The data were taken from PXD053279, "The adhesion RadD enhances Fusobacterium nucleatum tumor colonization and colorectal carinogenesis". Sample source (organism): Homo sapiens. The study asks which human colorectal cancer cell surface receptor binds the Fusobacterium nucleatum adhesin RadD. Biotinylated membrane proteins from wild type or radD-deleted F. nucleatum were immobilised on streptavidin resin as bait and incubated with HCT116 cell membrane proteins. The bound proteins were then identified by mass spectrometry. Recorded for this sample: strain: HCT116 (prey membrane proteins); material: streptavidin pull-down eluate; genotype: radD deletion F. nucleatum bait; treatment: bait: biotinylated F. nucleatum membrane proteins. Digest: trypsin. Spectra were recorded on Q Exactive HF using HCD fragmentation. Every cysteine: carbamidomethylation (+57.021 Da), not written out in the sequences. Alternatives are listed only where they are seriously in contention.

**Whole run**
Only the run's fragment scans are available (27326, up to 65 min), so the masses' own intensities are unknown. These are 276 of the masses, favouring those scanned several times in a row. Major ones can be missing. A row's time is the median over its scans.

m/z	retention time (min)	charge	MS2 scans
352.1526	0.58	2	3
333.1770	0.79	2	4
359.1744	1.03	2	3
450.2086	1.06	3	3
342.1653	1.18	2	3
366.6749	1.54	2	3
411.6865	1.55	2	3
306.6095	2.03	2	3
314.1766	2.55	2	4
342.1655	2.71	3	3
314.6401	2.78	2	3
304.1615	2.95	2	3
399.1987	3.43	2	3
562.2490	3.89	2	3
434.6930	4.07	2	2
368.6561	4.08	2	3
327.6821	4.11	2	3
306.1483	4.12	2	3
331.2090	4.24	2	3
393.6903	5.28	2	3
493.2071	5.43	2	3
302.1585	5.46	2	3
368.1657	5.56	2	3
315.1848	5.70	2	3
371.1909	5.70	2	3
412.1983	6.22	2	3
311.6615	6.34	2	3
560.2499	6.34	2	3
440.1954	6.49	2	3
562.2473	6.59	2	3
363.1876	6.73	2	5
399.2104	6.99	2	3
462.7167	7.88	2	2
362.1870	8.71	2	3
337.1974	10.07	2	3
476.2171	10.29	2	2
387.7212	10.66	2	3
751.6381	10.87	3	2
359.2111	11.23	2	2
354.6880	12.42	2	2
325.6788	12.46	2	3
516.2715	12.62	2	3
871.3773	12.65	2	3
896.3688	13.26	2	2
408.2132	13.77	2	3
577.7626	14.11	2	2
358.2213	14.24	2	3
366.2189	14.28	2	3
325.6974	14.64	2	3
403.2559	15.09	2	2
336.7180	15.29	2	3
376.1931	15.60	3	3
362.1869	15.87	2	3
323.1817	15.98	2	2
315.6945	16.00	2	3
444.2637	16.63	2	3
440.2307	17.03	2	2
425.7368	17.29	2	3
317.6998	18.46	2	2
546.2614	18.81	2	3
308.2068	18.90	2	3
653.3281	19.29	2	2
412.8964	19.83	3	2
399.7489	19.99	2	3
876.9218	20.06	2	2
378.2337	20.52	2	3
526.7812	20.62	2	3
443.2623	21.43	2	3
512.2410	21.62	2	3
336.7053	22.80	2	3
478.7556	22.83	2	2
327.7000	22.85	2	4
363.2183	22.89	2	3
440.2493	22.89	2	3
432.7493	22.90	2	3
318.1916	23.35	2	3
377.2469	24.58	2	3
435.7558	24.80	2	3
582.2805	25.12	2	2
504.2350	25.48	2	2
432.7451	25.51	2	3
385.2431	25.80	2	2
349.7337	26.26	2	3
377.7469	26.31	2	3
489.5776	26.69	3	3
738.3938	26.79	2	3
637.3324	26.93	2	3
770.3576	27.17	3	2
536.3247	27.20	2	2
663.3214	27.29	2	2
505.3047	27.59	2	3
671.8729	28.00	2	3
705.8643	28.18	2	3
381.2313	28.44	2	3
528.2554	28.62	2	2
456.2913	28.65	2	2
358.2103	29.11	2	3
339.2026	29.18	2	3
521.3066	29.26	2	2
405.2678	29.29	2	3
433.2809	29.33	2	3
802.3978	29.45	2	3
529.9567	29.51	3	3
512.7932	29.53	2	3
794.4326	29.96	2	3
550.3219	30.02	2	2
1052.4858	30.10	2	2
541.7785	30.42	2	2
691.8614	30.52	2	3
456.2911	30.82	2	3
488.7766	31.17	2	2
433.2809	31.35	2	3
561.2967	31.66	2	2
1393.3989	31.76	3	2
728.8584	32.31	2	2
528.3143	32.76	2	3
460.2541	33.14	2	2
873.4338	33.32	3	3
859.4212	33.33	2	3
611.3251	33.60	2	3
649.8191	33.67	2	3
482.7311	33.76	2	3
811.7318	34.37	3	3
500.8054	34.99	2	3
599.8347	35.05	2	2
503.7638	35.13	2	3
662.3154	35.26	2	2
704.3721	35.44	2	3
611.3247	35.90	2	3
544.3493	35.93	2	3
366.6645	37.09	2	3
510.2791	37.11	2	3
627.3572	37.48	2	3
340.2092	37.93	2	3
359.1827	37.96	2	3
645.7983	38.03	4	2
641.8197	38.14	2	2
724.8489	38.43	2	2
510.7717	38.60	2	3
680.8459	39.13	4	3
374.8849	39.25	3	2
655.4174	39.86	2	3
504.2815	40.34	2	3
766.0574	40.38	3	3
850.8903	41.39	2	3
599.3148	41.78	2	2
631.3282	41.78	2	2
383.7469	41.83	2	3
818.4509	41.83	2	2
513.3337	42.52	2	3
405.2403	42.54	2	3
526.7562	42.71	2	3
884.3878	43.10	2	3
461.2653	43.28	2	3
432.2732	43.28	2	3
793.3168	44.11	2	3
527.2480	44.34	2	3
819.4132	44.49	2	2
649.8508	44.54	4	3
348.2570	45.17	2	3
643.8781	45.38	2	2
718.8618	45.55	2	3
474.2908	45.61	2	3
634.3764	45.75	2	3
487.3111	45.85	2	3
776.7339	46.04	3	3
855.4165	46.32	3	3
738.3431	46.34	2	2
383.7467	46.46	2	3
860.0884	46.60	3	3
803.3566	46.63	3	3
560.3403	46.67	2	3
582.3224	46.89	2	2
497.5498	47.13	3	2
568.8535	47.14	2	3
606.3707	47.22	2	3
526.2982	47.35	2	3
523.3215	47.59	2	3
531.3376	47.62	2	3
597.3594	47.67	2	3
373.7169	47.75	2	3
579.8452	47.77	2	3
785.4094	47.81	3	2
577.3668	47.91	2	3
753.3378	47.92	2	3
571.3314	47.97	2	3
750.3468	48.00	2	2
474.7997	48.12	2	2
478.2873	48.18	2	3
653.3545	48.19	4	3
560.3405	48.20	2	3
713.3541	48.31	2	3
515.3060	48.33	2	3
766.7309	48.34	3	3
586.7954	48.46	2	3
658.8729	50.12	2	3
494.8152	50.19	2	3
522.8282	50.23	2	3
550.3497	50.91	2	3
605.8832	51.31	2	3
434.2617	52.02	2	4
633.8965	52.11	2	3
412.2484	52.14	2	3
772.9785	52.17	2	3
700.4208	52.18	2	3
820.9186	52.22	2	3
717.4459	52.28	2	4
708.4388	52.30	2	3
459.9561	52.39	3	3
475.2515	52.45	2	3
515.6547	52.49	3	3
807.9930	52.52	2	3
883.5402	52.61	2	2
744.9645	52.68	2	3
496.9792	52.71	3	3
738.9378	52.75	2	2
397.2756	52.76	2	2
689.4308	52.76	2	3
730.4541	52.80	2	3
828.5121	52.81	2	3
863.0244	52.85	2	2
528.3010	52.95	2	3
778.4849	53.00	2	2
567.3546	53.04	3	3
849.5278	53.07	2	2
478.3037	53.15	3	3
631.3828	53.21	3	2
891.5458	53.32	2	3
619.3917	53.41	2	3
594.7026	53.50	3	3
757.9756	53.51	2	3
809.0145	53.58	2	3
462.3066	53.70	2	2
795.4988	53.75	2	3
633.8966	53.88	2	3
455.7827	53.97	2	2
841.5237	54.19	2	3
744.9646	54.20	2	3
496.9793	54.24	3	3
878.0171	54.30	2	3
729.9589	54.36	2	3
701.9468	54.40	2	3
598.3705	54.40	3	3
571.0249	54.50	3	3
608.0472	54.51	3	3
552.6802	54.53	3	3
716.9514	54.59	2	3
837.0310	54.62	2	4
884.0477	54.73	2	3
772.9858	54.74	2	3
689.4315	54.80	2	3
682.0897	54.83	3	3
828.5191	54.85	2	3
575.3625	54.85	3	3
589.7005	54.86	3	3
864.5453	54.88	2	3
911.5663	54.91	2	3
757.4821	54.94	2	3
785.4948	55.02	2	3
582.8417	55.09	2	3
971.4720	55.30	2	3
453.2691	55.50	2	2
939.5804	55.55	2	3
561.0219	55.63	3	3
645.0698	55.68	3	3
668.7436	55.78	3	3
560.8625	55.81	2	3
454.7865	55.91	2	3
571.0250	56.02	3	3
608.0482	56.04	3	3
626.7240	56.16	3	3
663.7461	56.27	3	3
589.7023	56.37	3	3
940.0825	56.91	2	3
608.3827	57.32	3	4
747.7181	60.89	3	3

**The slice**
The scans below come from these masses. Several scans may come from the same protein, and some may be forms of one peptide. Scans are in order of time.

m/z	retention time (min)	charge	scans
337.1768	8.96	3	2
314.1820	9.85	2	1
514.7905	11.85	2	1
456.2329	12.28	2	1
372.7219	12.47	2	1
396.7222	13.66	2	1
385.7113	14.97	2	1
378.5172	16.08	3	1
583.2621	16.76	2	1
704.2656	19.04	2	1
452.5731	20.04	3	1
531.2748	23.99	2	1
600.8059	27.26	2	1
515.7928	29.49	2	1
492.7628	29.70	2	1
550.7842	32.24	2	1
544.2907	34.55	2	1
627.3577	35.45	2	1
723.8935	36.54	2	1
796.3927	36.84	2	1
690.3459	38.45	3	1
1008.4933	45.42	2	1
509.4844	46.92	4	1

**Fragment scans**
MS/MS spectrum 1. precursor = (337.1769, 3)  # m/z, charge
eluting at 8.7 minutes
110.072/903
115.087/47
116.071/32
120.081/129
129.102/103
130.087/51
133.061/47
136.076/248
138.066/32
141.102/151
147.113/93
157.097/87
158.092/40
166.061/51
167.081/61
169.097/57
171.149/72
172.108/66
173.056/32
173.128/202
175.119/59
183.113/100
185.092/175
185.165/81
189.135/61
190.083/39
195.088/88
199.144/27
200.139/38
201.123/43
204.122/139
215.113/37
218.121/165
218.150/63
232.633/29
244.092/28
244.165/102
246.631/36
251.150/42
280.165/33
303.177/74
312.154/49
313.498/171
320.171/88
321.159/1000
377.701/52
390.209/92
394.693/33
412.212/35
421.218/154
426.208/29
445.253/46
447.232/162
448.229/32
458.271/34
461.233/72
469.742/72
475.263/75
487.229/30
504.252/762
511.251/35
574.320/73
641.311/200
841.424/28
First choice: APTVHEMPK
Est. probability: 98%
Protein: Piercer of microtubule wall 1 protein (PIERCE1, Q5BN46)
Annotated peaks:
y1 147.113
y2 244.165
y4 504.252
y5 641.311
y5^2 321.159
y7 841.424
y7^2 421.218
y8^2 469.742
y8^3 313.498
b2 169.097
y1-H2O 129.102
y1-NH3 130.087
y5-H2O^2 312.154
y7-H2O^2 412.212
y8-NH3^2 461.233
a2 141.102
internal TV-CO 173.128
internal TV-H2O 183.113
internal TV 201.123
immonium H 110.072

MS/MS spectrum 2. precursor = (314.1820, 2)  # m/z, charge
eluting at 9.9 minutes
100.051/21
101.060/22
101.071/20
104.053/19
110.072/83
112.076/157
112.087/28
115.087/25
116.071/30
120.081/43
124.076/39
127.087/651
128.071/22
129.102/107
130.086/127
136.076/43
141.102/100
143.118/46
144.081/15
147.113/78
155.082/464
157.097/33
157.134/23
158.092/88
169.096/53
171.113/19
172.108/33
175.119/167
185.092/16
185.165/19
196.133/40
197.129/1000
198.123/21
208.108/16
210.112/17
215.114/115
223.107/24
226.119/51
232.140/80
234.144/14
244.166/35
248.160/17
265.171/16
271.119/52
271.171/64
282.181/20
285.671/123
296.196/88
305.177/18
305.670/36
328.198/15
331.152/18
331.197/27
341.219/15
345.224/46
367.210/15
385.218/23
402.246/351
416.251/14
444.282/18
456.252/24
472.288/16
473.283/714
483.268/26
First choice: GPAGIGR
Est. probability: 99%
Protein: Mitochondrial inner membrane m-AAA protease component AFG3L2 (AFG3L2, Q9Y4W6) (or a close relative)
Annotated peaks:
y1 175.119
y2 232.140
y3 345.224
y4 402.246
y5 473.283
y6^2 285.671
b2 155.082
b3 226.119
y1-NH3 158.092
y2-NH3 215.114
y3-NH3 328.198
y4-NH3 385.218
y5-NH3 456.252
b3-H2O 208.108
a2 127.087
a3 198.123
parent-H2O^2 305.177
parent-NH3^2 305.670
internal PA-CO 141.102
internal GI-CO 143.118
internal PA 169.096
internal GI 171.113
immonium R-NH3 112.087

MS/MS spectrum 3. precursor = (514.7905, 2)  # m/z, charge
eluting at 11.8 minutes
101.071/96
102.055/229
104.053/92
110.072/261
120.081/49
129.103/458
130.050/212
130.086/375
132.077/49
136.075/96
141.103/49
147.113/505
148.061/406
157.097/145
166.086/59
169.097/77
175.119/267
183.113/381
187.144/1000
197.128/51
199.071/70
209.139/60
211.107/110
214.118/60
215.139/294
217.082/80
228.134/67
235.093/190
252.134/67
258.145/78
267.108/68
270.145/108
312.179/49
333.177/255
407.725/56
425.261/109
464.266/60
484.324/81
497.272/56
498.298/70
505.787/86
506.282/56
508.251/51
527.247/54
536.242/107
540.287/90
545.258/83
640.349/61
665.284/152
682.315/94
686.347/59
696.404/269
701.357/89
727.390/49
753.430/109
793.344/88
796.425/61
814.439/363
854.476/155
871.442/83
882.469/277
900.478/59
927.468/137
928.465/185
First choice: TLIRPDGEK
Est. probability: 99%
Protein: Large ribosomal subunit protein uL23 (RPL23A, P62750)
Annotated peaks:
y1 147.113
y3 333.177
y5 545.258
y6 701.357
y7 814.439
y7^2 407.725
y8^2 464.266
b2 215.139
b4 484.324
b6 696.404
b7 753.430
b8 882.469
y1-H2O 129.103
y1-NH3 130.086
y2-H2O 258.145
y5-H2O 527.247
y7-H2O 796.425
b2-H2O 197.128
a2 187.144
a8 854.476
parent-H2O^2 505.787
parent-NH3^2 506.282
immonium E 102.055

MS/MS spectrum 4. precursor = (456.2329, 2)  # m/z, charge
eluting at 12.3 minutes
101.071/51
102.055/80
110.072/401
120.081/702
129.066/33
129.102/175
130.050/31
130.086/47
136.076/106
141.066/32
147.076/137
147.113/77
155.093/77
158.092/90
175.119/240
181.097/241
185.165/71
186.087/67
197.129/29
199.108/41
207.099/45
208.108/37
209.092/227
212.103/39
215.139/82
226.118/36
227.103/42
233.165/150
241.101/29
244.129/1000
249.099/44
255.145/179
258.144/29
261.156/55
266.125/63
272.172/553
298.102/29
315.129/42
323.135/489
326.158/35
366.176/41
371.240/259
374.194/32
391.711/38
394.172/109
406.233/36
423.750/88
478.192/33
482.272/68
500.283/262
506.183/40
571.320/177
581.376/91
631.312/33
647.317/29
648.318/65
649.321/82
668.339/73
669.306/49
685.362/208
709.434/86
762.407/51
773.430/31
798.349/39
First choice: EPNAEVPR
Est. probability: 99%
Protein: OCIA domain-containing protein 1 (OCIAD1, Q9NX40)
Annotated peaks:
y1 175.119
y2 272.172
y3 371.240
y4 500.283
y5 571.320
y6 685.362
y7^2 391.711
b2 227.103
y1-NH3 158.092
y2-NH3 255.145
y4-H2O 482.272
y6-NH3 668.339
b2-H2O 209.092
b3-H2O 323.135
b4-H2O 394.172
a1 102.055
a2 199.108
internal NAE 315.129

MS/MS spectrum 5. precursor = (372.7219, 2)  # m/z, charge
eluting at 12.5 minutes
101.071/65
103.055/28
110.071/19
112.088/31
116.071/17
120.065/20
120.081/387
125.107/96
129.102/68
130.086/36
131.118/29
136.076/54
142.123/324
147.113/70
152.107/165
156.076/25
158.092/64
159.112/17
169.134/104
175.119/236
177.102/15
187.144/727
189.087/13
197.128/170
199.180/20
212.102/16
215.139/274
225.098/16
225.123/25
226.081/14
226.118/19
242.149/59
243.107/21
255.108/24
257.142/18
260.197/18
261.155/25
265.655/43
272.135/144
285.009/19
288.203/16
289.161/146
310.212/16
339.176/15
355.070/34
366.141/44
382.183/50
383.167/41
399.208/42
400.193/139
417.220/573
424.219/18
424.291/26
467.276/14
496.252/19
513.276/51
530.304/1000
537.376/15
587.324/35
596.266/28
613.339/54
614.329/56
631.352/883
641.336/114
First choice: unassigned

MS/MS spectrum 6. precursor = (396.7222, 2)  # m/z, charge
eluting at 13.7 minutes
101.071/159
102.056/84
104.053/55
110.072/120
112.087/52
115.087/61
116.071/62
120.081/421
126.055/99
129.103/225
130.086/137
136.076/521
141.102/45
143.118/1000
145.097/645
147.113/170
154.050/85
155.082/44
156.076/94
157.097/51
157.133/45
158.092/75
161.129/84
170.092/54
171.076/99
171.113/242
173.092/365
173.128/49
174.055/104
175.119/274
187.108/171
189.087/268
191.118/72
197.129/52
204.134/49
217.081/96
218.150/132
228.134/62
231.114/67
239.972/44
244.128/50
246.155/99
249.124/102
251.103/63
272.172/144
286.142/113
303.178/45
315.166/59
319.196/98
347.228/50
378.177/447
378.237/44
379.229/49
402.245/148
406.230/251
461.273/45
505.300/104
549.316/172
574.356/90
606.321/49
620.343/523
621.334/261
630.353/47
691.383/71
First choice: TAAFVQR
Est. probability: 99%
Protein: Transmembrane protein 177 (TMEM177, Q53S58)
Annotated peaks:
y1 175.119
y2 303.178
y3 402.245
y4 549.316
y5 620.343
y6 691.383
b2 173.092
b3 244.128
y1-NH3 158.092
b2-H2O 155.082
a2 145.097
immonium Q 101.071
immonium R-NH3 112.087
immonium F 120.081

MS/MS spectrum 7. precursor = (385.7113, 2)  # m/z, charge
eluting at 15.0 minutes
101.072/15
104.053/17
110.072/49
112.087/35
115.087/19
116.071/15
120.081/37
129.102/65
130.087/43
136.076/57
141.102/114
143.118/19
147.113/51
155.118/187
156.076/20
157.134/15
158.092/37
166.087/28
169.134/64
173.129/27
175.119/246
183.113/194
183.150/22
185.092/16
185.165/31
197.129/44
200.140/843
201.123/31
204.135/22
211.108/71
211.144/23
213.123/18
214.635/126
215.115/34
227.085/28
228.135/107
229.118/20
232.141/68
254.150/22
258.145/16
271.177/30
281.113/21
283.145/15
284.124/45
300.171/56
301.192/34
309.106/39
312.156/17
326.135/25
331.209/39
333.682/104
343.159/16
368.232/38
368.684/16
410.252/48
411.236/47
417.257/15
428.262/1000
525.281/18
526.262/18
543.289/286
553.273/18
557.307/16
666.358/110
First choice: NIDPVGR
Est. probability: 99%
Protein: Guanine nucleotide-binding protein G(I)/G(S)/G(T) subunit beta-1 (GNB1, P62873)
Annotated peaks:
y1 175.119
y2 232.141
y3 331.209
y4 428.262
y4^2 214.635
y5 543.289
b2 228.135
b3 343.159
y1-NH3 158.092
y2-NH3 215.115
y4-H2O 410.252
y4-NH3 411.236
y5-H2O 525.281
y5-NH3 526.262
b2-NH3 211.108
b3-NH3 326.135
a2 200.140
internal PV-CO 169.134
internal PV 197.129
internal ID-CO 201.123
internal ID 229.118
internal PVG 254.150
internal DPV 312.156
immonium R-NH3 112.087

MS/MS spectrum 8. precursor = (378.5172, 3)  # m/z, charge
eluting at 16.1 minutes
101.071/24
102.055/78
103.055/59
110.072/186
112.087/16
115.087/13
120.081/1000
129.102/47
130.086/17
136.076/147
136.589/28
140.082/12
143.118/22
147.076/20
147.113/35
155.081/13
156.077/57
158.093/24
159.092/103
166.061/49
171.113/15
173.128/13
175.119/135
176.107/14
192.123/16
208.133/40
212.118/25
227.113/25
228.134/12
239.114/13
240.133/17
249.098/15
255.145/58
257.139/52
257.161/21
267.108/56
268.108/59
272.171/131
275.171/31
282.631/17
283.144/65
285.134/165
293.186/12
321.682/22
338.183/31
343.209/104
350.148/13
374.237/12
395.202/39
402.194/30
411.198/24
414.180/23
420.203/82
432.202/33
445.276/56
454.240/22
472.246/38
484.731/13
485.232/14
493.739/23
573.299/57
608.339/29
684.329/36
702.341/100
First choice: FFHETEAPR
Est. probability: 99%
Protein: NADH dehydrogenase [ubiquinone] 1 alpha subcomplex subunit 6 (NDUFA6, P56556)
Annotated peaks:
y1 175.119
y2 272.171
y2^2 136.589
y3 343.209
y4 472.246
y5 573.299
y6 702.341
y7^2 420.203
y8^2 493.739
b3 432.202
y1-NH3 158.093
y2-NH3 255.145
y4-H2O 454.240
y6-H2O 684.329
y7-H2O^2 411.198
y8-H2O^2 484.731
internal HE-CO 239.114
internal HE-H2O 249.098
internal FH-CO 257.139
internal HE 267.108
internal FH 285.134
internal FHE 414.180
immonium E 102.055
immonium H 110.072
immonium R-NH3 112.087
immonium F 120.081
y8-H2O^2+i 485.232

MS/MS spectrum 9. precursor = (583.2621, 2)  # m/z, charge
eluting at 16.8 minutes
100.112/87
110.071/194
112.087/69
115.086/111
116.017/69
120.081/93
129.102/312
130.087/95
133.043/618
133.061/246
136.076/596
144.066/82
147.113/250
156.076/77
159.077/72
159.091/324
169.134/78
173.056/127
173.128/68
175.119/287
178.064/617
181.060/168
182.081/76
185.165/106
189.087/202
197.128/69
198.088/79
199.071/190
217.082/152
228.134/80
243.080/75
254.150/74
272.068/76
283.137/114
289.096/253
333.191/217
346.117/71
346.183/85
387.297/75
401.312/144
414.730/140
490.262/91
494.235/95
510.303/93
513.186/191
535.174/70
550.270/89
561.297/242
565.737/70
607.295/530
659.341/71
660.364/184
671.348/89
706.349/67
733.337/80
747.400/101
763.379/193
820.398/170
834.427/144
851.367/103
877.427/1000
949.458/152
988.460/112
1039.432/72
First choice: CQGGGVGGFGGGR
Est. probability: 99%
Protein: Keratin, type II cytoskeletal 1b (KRT77, Q7Z794) (or a close relative), a common contaminant
Annotated peaks:
y1 175.119
y4 346.183
y6 550.270
y7 607.295
y8 706.349
y9 763.379
y10 820.398
y11 877.427
b2 289.096
b3 346.117
y12-NH3 988.460
b2-NH3 272.068
a1 133.043
immonium R-NH3 112.087
immonium F 120.081

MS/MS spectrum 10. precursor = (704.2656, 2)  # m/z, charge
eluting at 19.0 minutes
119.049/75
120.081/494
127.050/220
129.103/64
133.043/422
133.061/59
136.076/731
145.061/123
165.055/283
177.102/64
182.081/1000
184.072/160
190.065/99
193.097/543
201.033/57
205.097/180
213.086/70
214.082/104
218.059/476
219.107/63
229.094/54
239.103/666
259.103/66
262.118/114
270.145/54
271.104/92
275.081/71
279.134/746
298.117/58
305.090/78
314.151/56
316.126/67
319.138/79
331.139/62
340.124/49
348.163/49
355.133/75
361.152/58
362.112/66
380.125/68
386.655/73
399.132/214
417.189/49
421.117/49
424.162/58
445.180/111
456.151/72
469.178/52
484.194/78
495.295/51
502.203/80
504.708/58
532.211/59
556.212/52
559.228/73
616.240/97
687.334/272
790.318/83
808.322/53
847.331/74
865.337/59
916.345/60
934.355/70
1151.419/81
First choice: not identified

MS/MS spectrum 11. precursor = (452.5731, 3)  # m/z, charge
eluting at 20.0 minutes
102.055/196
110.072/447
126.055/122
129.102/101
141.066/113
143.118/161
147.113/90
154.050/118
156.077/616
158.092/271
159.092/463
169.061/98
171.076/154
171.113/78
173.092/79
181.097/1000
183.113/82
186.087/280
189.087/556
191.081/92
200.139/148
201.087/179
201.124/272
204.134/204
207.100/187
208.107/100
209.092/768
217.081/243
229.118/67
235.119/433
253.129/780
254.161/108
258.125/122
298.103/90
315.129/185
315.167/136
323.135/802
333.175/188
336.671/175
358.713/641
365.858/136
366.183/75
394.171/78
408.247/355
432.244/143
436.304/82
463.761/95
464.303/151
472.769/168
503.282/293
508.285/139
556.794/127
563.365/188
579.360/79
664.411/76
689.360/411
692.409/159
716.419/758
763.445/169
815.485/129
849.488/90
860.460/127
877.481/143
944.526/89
Relative to scan 4, the neutral mass is about 444.25 Da heavier. Shifted by that mass: scan 4's y2 to 716.419 (y6 here), y3 to 815.485 (y7 here), y4 to 944.526 (y8 here).
First choice: EPNAEVPRPIPH
Est. probability: 99%
Protein: OCIA domain-containing protein 1 (OCIAD1, Q9NX40)
Annotated peaks:
y1 156.077
y2 253.129
y6 716.419
y6^2 358.713
y7 815.485
y7^2 408.247
y8 944.526
y8^2 472.769
y9^2 508.285
y2-H2O 235.119
y8-H2O^2 463.761
y10-NH3^2 556.794
b2-H2O 209.092
b3-H2O 323.135
b4-H2O 394.171
a1 102.055
internal NA-CO 158.092
internal AE-CO 173.092
internal NA 186.087
internal AE 201.087
internal EV-CO 201.124
internal EV 229.118
internal PR 254.161
internal NAE 315.129
immonium H 110.072

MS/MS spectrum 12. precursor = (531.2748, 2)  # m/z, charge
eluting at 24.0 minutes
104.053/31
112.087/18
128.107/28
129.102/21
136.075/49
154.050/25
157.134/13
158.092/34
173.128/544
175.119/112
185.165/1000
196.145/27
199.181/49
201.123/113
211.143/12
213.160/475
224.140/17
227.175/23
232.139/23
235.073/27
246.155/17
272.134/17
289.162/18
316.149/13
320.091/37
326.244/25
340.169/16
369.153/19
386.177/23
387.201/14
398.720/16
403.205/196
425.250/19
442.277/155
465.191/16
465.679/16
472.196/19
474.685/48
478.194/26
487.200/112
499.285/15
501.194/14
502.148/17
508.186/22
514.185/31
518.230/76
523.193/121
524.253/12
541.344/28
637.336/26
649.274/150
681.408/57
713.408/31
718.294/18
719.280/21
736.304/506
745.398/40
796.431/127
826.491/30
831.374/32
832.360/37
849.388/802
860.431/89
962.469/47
First choice: VILSMDNNR
Est. probability: 99%
Protein: Keratin, type II cytoskeletal 1 (KRT1, P04264) (or a close relative), a common contaminant
Annotated peaks:
y1 175.119
y2 289.162
y3 403.205
y4 518.230
y5 649.274
y6 736.304
y7 849.388
y8 962.469
b2 213.160
b3 326.244
y1-NH3 158.092
y2-NH3 272.134
y3-NH3 386.177
y6-H2O 718.294
y6-NH3 719.280
y7-H2O 831.374
y7-NH3 832.360
a2 185.165
internal LS-CO 173.128
internal IL-CO 199.181
internal LS 201.123
internal IL 227.175
immonium M 104.053
immonium R-NH3 112.087

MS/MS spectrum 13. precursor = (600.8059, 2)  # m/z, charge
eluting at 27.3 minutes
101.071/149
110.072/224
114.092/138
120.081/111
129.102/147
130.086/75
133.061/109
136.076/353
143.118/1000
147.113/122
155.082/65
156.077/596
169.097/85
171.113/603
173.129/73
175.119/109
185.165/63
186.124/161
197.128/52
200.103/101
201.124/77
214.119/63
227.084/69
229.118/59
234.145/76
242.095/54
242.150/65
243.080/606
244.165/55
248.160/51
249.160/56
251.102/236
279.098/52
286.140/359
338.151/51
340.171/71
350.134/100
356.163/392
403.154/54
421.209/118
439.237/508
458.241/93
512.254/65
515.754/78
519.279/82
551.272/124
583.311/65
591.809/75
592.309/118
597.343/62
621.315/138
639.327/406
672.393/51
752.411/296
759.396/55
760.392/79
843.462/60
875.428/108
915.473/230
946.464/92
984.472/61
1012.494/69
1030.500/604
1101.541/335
First choice: no reliable match

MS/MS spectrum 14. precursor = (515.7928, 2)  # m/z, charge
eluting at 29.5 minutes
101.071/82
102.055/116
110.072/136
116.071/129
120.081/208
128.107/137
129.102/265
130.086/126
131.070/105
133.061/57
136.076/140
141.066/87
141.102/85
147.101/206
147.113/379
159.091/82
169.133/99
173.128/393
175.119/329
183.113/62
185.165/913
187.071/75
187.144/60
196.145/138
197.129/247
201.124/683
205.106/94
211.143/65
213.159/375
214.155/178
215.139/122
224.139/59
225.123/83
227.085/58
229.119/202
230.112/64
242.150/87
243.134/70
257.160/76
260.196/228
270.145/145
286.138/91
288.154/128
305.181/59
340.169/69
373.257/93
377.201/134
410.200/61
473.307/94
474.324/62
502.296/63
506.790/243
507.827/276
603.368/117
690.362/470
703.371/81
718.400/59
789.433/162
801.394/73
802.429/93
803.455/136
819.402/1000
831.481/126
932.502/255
First choice: QLADETLLK
Est. probability: 95%
Protein: Lamin-B1 (LMNB1, P20700)
Annotated peaks:
y1 147.113
y2 260.196
y4 474.324
y5 603.368
y6 718.400
y7 789.433
b2 242.150
y1-H2O 129.102
y1-NH3 130.086
b2-H2O 224.139
b2-NH3 225.123
b4-H2O 410.200
a1 101.071
a2 214.155
parent-H2O^2 506.790
immonium E 102.055

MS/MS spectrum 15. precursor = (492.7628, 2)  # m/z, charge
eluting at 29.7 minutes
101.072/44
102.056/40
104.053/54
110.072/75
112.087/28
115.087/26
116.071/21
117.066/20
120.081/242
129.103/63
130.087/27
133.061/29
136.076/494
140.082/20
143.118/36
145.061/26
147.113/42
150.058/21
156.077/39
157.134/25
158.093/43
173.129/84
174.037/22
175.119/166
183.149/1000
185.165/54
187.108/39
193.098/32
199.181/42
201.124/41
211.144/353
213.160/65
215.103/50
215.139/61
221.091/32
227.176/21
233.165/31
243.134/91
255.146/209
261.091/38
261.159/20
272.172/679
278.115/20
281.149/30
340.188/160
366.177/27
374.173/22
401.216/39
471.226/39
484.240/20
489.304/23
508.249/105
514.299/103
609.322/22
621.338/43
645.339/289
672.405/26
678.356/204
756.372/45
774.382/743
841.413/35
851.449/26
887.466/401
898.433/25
First choice: PLEMIEPR
Est. probability: 99%
Protein: Small ribosomal subunit protein uS9 (RPS16, P62249)
Annotated peaks:
y1 175.119
y2 272.172
y3 401.216
y4 514.299
y5 645.339
y6 774.382
y7 887.466
b2 211.144
b3 340.188
b4 471.226
y1-NH3 158.093
y2-NH3 255.146
y6-H2O 756.372
a2 183.149
internal LE-CO 215.139
internal LE 243.134
internal EM 261.091
internal LEM 374.173
immonium E 102.056
immonium M 104.053
immonium R-NH3 112.087

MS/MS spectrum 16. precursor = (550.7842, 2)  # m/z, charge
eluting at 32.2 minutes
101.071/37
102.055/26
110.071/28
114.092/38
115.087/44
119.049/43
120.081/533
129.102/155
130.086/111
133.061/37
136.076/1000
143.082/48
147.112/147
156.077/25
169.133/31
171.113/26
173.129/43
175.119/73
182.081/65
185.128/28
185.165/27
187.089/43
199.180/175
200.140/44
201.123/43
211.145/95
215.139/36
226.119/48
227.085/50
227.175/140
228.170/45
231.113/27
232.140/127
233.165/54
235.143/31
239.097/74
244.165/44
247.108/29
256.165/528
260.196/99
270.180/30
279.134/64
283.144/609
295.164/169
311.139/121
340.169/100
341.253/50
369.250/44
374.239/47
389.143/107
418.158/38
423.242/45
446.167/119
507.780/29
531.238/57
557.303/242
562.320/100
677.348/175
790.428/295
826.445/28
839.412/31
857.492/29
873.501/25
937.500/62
First choice: YFIDSTNLK
Est. probability: 95%
Protein: Zinc finger protein 593 (ZNF593, O00488)
Annotated peaks:
y1 147.112
y2 260.196
y3 374.239
y5 562.320
y6 677.348
y7 790.428
y8 937.500
b2 311.139
y1-H2O 129.102
y1-NH3 130.086
a2 283.144
internal DSTN 418.158
immonium F 120.081
immonium Y 136.076

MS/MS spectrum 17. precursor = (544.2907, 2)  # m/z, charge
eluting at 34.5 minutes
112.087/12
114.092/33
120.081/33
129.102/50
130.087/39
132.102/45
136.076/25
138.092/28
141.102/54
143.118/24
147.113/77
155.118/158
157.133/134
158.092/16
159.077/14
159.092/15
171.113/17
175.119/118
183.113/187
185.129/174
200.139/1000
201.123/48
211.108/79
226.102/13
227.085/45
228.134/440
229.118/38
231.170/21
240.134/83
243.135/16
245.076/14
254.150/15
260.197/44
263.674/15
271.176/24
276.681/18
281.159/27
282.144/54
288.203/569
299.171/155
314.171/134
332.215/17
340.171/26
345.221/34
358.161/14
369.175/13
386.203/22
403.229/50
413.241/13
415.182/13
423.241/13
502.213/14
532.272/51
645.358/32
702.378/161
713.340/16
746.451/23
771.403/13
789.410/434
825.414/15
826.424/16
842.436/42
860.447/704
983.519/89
First choice: unknown

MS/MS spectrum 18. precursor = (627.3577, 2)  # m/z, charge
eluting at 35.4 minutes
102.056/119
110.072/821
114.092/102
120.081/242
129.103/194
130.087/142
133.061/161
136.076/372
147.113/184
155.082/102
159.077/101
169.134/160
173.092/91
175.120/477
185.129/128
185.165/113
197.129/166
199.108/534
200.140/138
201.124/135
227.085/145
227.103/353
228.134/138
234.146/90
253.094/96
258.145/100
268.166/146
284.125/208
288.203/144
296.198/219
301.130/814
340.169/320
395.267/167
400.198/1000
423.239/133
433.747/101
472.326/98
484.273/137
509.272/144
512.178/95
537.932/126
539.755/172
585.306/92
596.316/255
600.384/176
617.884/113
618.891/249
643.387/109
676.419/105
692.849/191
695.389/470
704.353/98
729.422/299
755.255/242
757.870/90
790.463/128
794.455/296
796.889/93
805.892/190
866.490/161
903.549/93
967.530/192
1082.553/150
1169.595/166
First choice: KASTHAVDRLR
Est. probability: 85%
Protein: Ankyrin repeat domain-containing protein 20B (ANKRD20A8P, Q5CZ79)
Annotated peaks:
y1 175.120
y2 288.203
y6 729.422
y7 866.490
y7^2 433.747
y8 967.530
y8^2 484.273
b2 200.140
b6 596.316
b7 695.389
immonium H 110.072

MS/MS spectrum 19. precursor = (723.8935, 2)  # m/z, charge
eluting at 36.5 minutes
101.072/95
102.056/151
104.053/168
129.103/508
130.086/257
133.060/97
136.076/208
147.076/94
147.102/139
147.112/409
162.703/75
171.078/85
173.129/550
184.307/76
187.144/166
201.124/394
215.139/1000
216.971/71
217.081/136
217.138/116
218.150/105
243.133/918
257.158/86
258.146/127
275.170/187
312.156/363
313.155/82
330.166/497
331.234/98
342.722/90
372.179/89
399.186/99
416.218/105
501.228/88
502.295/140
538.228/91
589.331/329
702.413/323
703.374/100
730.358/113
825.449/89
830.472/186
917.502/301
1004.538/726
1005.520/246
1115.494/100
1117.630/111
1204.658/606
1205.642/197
First choice: IESLSSQLSNLQK
Est. probability: 99%
Protein: Lamin-B1 (LMNB1, P20700)
Annotated peaks:
y1 147.112
y2 275.170
y4 502.295
y5 589.331
y6 702.413
y7 830.472
y8 917.502
y9 1004.538
y10 1117.630
y11 1204.658
b2 243.133
b3 330.166
y1-H2O 129.103
y1-NH3 130.086
y2-H2O 257.158
y2-NH3 258.146
b3-H2O 312.156
a2 215.139
internal SL-CO 173.129
internal SL 201.124
internal ES 217.081
immonium Q 101.072
immonium E 102.056

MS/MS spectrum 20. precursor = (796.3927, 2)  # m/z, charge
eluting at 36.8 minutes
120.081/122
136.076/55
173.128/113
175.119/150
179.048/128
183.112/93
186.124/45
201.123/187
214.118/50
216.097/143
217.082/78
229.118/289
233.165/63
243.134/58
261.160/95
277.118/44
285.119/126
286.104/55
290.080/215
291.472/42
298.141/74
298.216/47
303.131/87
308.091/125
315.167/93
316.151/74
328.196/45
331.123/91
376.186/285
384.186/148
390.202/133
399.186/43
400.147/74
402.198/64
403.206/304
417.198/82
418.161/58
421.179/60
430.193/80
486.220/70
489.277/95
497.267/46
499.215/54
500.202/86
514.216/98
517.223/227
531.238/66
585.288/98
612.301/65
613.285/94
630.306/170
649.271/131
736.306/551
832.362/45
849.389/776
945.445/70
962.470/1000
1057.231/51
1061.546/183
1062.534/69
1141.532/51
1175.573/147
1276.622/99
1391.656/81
Against scan 12, this peptide measures about 530.24 Da heavier. Shared peaks include scan 12's y1, y3, y5, y6, y7 and y8.
First choice: ISDTNVILSMDNNR
Est. probability: 99%
Protein: Keratin, type II cytoskeletal 1b (KRT77, Q7Z794) (or a close relative), a common contaminant
Annotated peaks:
y1 175.119
y3 403.206
y5 649.271
y6 736.306
y7 849.389
y8 962.470
y9 1061.546
y10 1175.573
y11 1276.622
y12 1391.656
b2 201.123
b3 316.151
b4 417.198
b5 531.238
b6 630.306
y7-NH3 832.362
y8-NH3 945.445
b2-H2O 183.112
b3-H2O 298.141
b4-H2O 399.186
b5-NH3 514.216
b6-H2O 612.301
b6-NH3 613.285
a2 173.128
internal NV-CO 186.124
internal NV 214.118
internal TN 216.097
internal DT 217.082
internal TNV 315.167
internal DTN 331.123
internal DTNV 430.193

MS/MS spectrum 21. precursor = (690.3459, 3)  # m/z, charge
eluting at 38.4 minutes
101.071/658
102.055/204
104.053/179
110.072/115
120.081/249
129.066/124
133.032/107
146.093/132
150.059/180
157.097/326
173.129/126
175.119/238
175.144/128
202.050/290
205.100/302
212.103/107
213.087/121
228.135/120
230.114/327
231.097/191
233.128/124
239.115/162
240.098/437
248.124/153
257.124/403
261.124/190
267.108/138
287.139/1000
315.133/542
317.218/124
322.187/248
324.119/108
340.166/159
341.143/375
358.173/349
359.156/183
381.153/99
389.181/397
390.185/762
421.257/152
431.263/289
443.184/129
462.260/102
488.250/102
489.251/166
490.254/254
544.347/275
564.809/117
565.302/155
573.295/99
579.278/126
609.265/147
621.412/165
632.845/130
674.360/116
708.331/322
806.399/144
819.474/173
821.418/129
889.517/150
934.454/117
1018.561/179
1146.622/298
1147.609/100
First choice: no confident match

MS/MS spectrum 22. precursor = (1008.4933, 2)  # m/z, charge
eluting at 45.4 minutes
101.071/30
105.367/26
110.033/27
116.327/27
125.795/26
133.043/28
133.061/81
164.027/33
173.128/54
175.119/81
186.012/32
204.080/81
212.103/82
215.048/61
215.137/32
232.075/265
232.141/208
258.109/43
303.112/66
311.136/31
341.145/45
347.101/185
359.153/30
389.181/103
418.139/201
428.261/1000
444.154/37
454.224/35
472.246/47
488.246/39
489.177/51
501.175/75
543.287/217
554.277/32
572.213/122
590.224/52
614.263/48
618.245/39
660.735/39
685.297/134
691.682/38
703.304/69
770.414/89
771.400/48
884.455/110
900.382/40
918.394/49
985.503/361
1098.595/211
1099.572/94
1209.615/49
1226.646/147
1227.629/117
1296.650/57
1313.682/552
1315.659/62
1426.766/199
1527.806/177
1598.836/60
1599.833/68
Compared with scan 7, the neutral mass is about 1245.56 Da heavier. The peaks in common include that scan's y1, y2, y4 and y5.
First choice: ACADATLSQITNNIDPVGR
Est. probability: 99%
Protein: Guanine nucleotide-binding protein G(I)/G(S)/G(T) subunit beta-1 (GNB1, P62873)
Annotated peaks:
y1 175.119
y2 232.141
y4 428.261
y5 543.287
y7 770.414
y8 884.455
y9 985.503
y10 1098.595
y11 1226.646
y12 1313.682
y13 1426.766
y14 1527.806
y15 1598.836
b2 232.075
b3 303.112
b4 418.139
b5 489.177
b6 590.224
b7 703.304
b9 918.394
y11-NH3 1209.615
y12-NH3 1296.650
b6-H2O 572.213
b7-H2O 685.297
b9-H2O 900.382
a2 204.080
internal TL 215.137
internal ADA 258.109
internal CAD 347.101
internal ADAT 359.153
immonium Q 101.071
immonium C(cam) 133.043
y15+i 1599.833

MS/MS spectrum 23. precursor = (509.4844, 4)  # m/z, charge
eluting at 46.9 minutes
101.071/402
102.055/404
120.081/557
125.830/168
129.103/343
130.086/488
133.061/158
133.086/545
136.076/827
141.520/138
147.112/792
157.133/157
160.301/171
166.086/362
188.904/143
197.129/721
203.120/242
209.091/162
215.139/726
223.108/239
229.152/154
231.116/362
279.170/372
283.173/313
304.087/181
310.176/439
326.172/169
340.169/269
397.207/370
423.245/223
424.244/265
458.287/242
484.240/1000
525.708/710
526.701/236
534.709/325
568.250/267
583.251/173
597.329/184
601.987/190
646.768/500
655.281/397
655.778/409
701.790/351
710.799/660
First choice: no reliable match

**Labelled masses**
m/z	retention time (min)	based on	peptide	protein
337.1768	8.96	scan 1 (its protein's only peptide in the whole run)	APTVHEMPK	PIERCE1 (rests on one peptide)
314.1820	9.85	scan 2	GPAGIGR	AFG3L2 (or a close relative)
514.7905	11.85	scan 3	TLIRPDGEK	RPL23A
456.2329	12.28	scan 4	EPNAEVPR	OCIAD1
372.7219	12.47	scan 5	no label	-
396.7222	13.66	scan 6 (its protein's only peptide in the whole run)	TAAFVQR	TMEM177 (rests on one peptide)
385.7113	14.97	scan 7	NIDPVGR	GNB1
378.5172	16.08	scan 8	FFHETEAPR	NDUFA6
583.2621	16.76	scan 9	CQGGGVGGFGGGR	KRT77 (or a close relative), a contaminant
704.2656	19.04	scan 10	no label	-
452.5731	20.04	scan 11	EPNAEVPRPIPH	OCIAD1
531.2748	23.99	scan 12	VILSMDNNR	KRT1 (or a close relative), a contaminant
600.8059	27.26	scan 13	no label	-
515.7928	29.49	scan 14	QLADETLLK	LMNB1
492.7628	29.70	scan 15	PLEMIEPR	RPS16
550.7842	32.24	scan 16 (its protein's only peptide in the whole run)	YFIDSTNLK	ZNF593 (rests on one peptide)
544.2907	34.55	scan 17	no label	-
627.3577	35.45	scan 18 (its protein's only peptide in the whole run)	KASTHAVDRLR	ANKRD20A8P (rests on one peptide)
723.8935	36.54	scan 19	IESLSSQLSNLQK	LMNB1
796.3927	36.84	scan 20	ISDTNVILSMDNNR	KRT77 (or a close relative), a contaminant
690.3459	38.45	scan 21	no label	-
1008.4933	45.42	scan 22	ACADATLSQITNNIDPVGR	GNB1
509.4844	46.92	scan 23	no label	-

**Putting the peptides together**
- Scans 4 and 11: 2 peptides of OCIA domain-containing protein 1 (OCIAD1, Q9NX40). These scans cover residues 9-20 of its 245 residues.
- Scans 7 and 22: 2 peptides of Guanine nucleotide-binding protein G(I)/G(S)/G(T) subunit beta-1 (GNB1, P62873). These scans cover residues 24-42 of its 340 residues.
- Scans 9 and 20: 2 peptides of Keratin, type II cytoskeletal 1b (KRT77, Q7Z794), a common contaminant. These scans cover residues 83-95 and 314-327 of its 578 residues.
- Scans 14 and 19: 2 peptides of Lamin-B1 (LMNB1, P20700). These scans cover residues 183-191 and 300-312 of its 586 residues.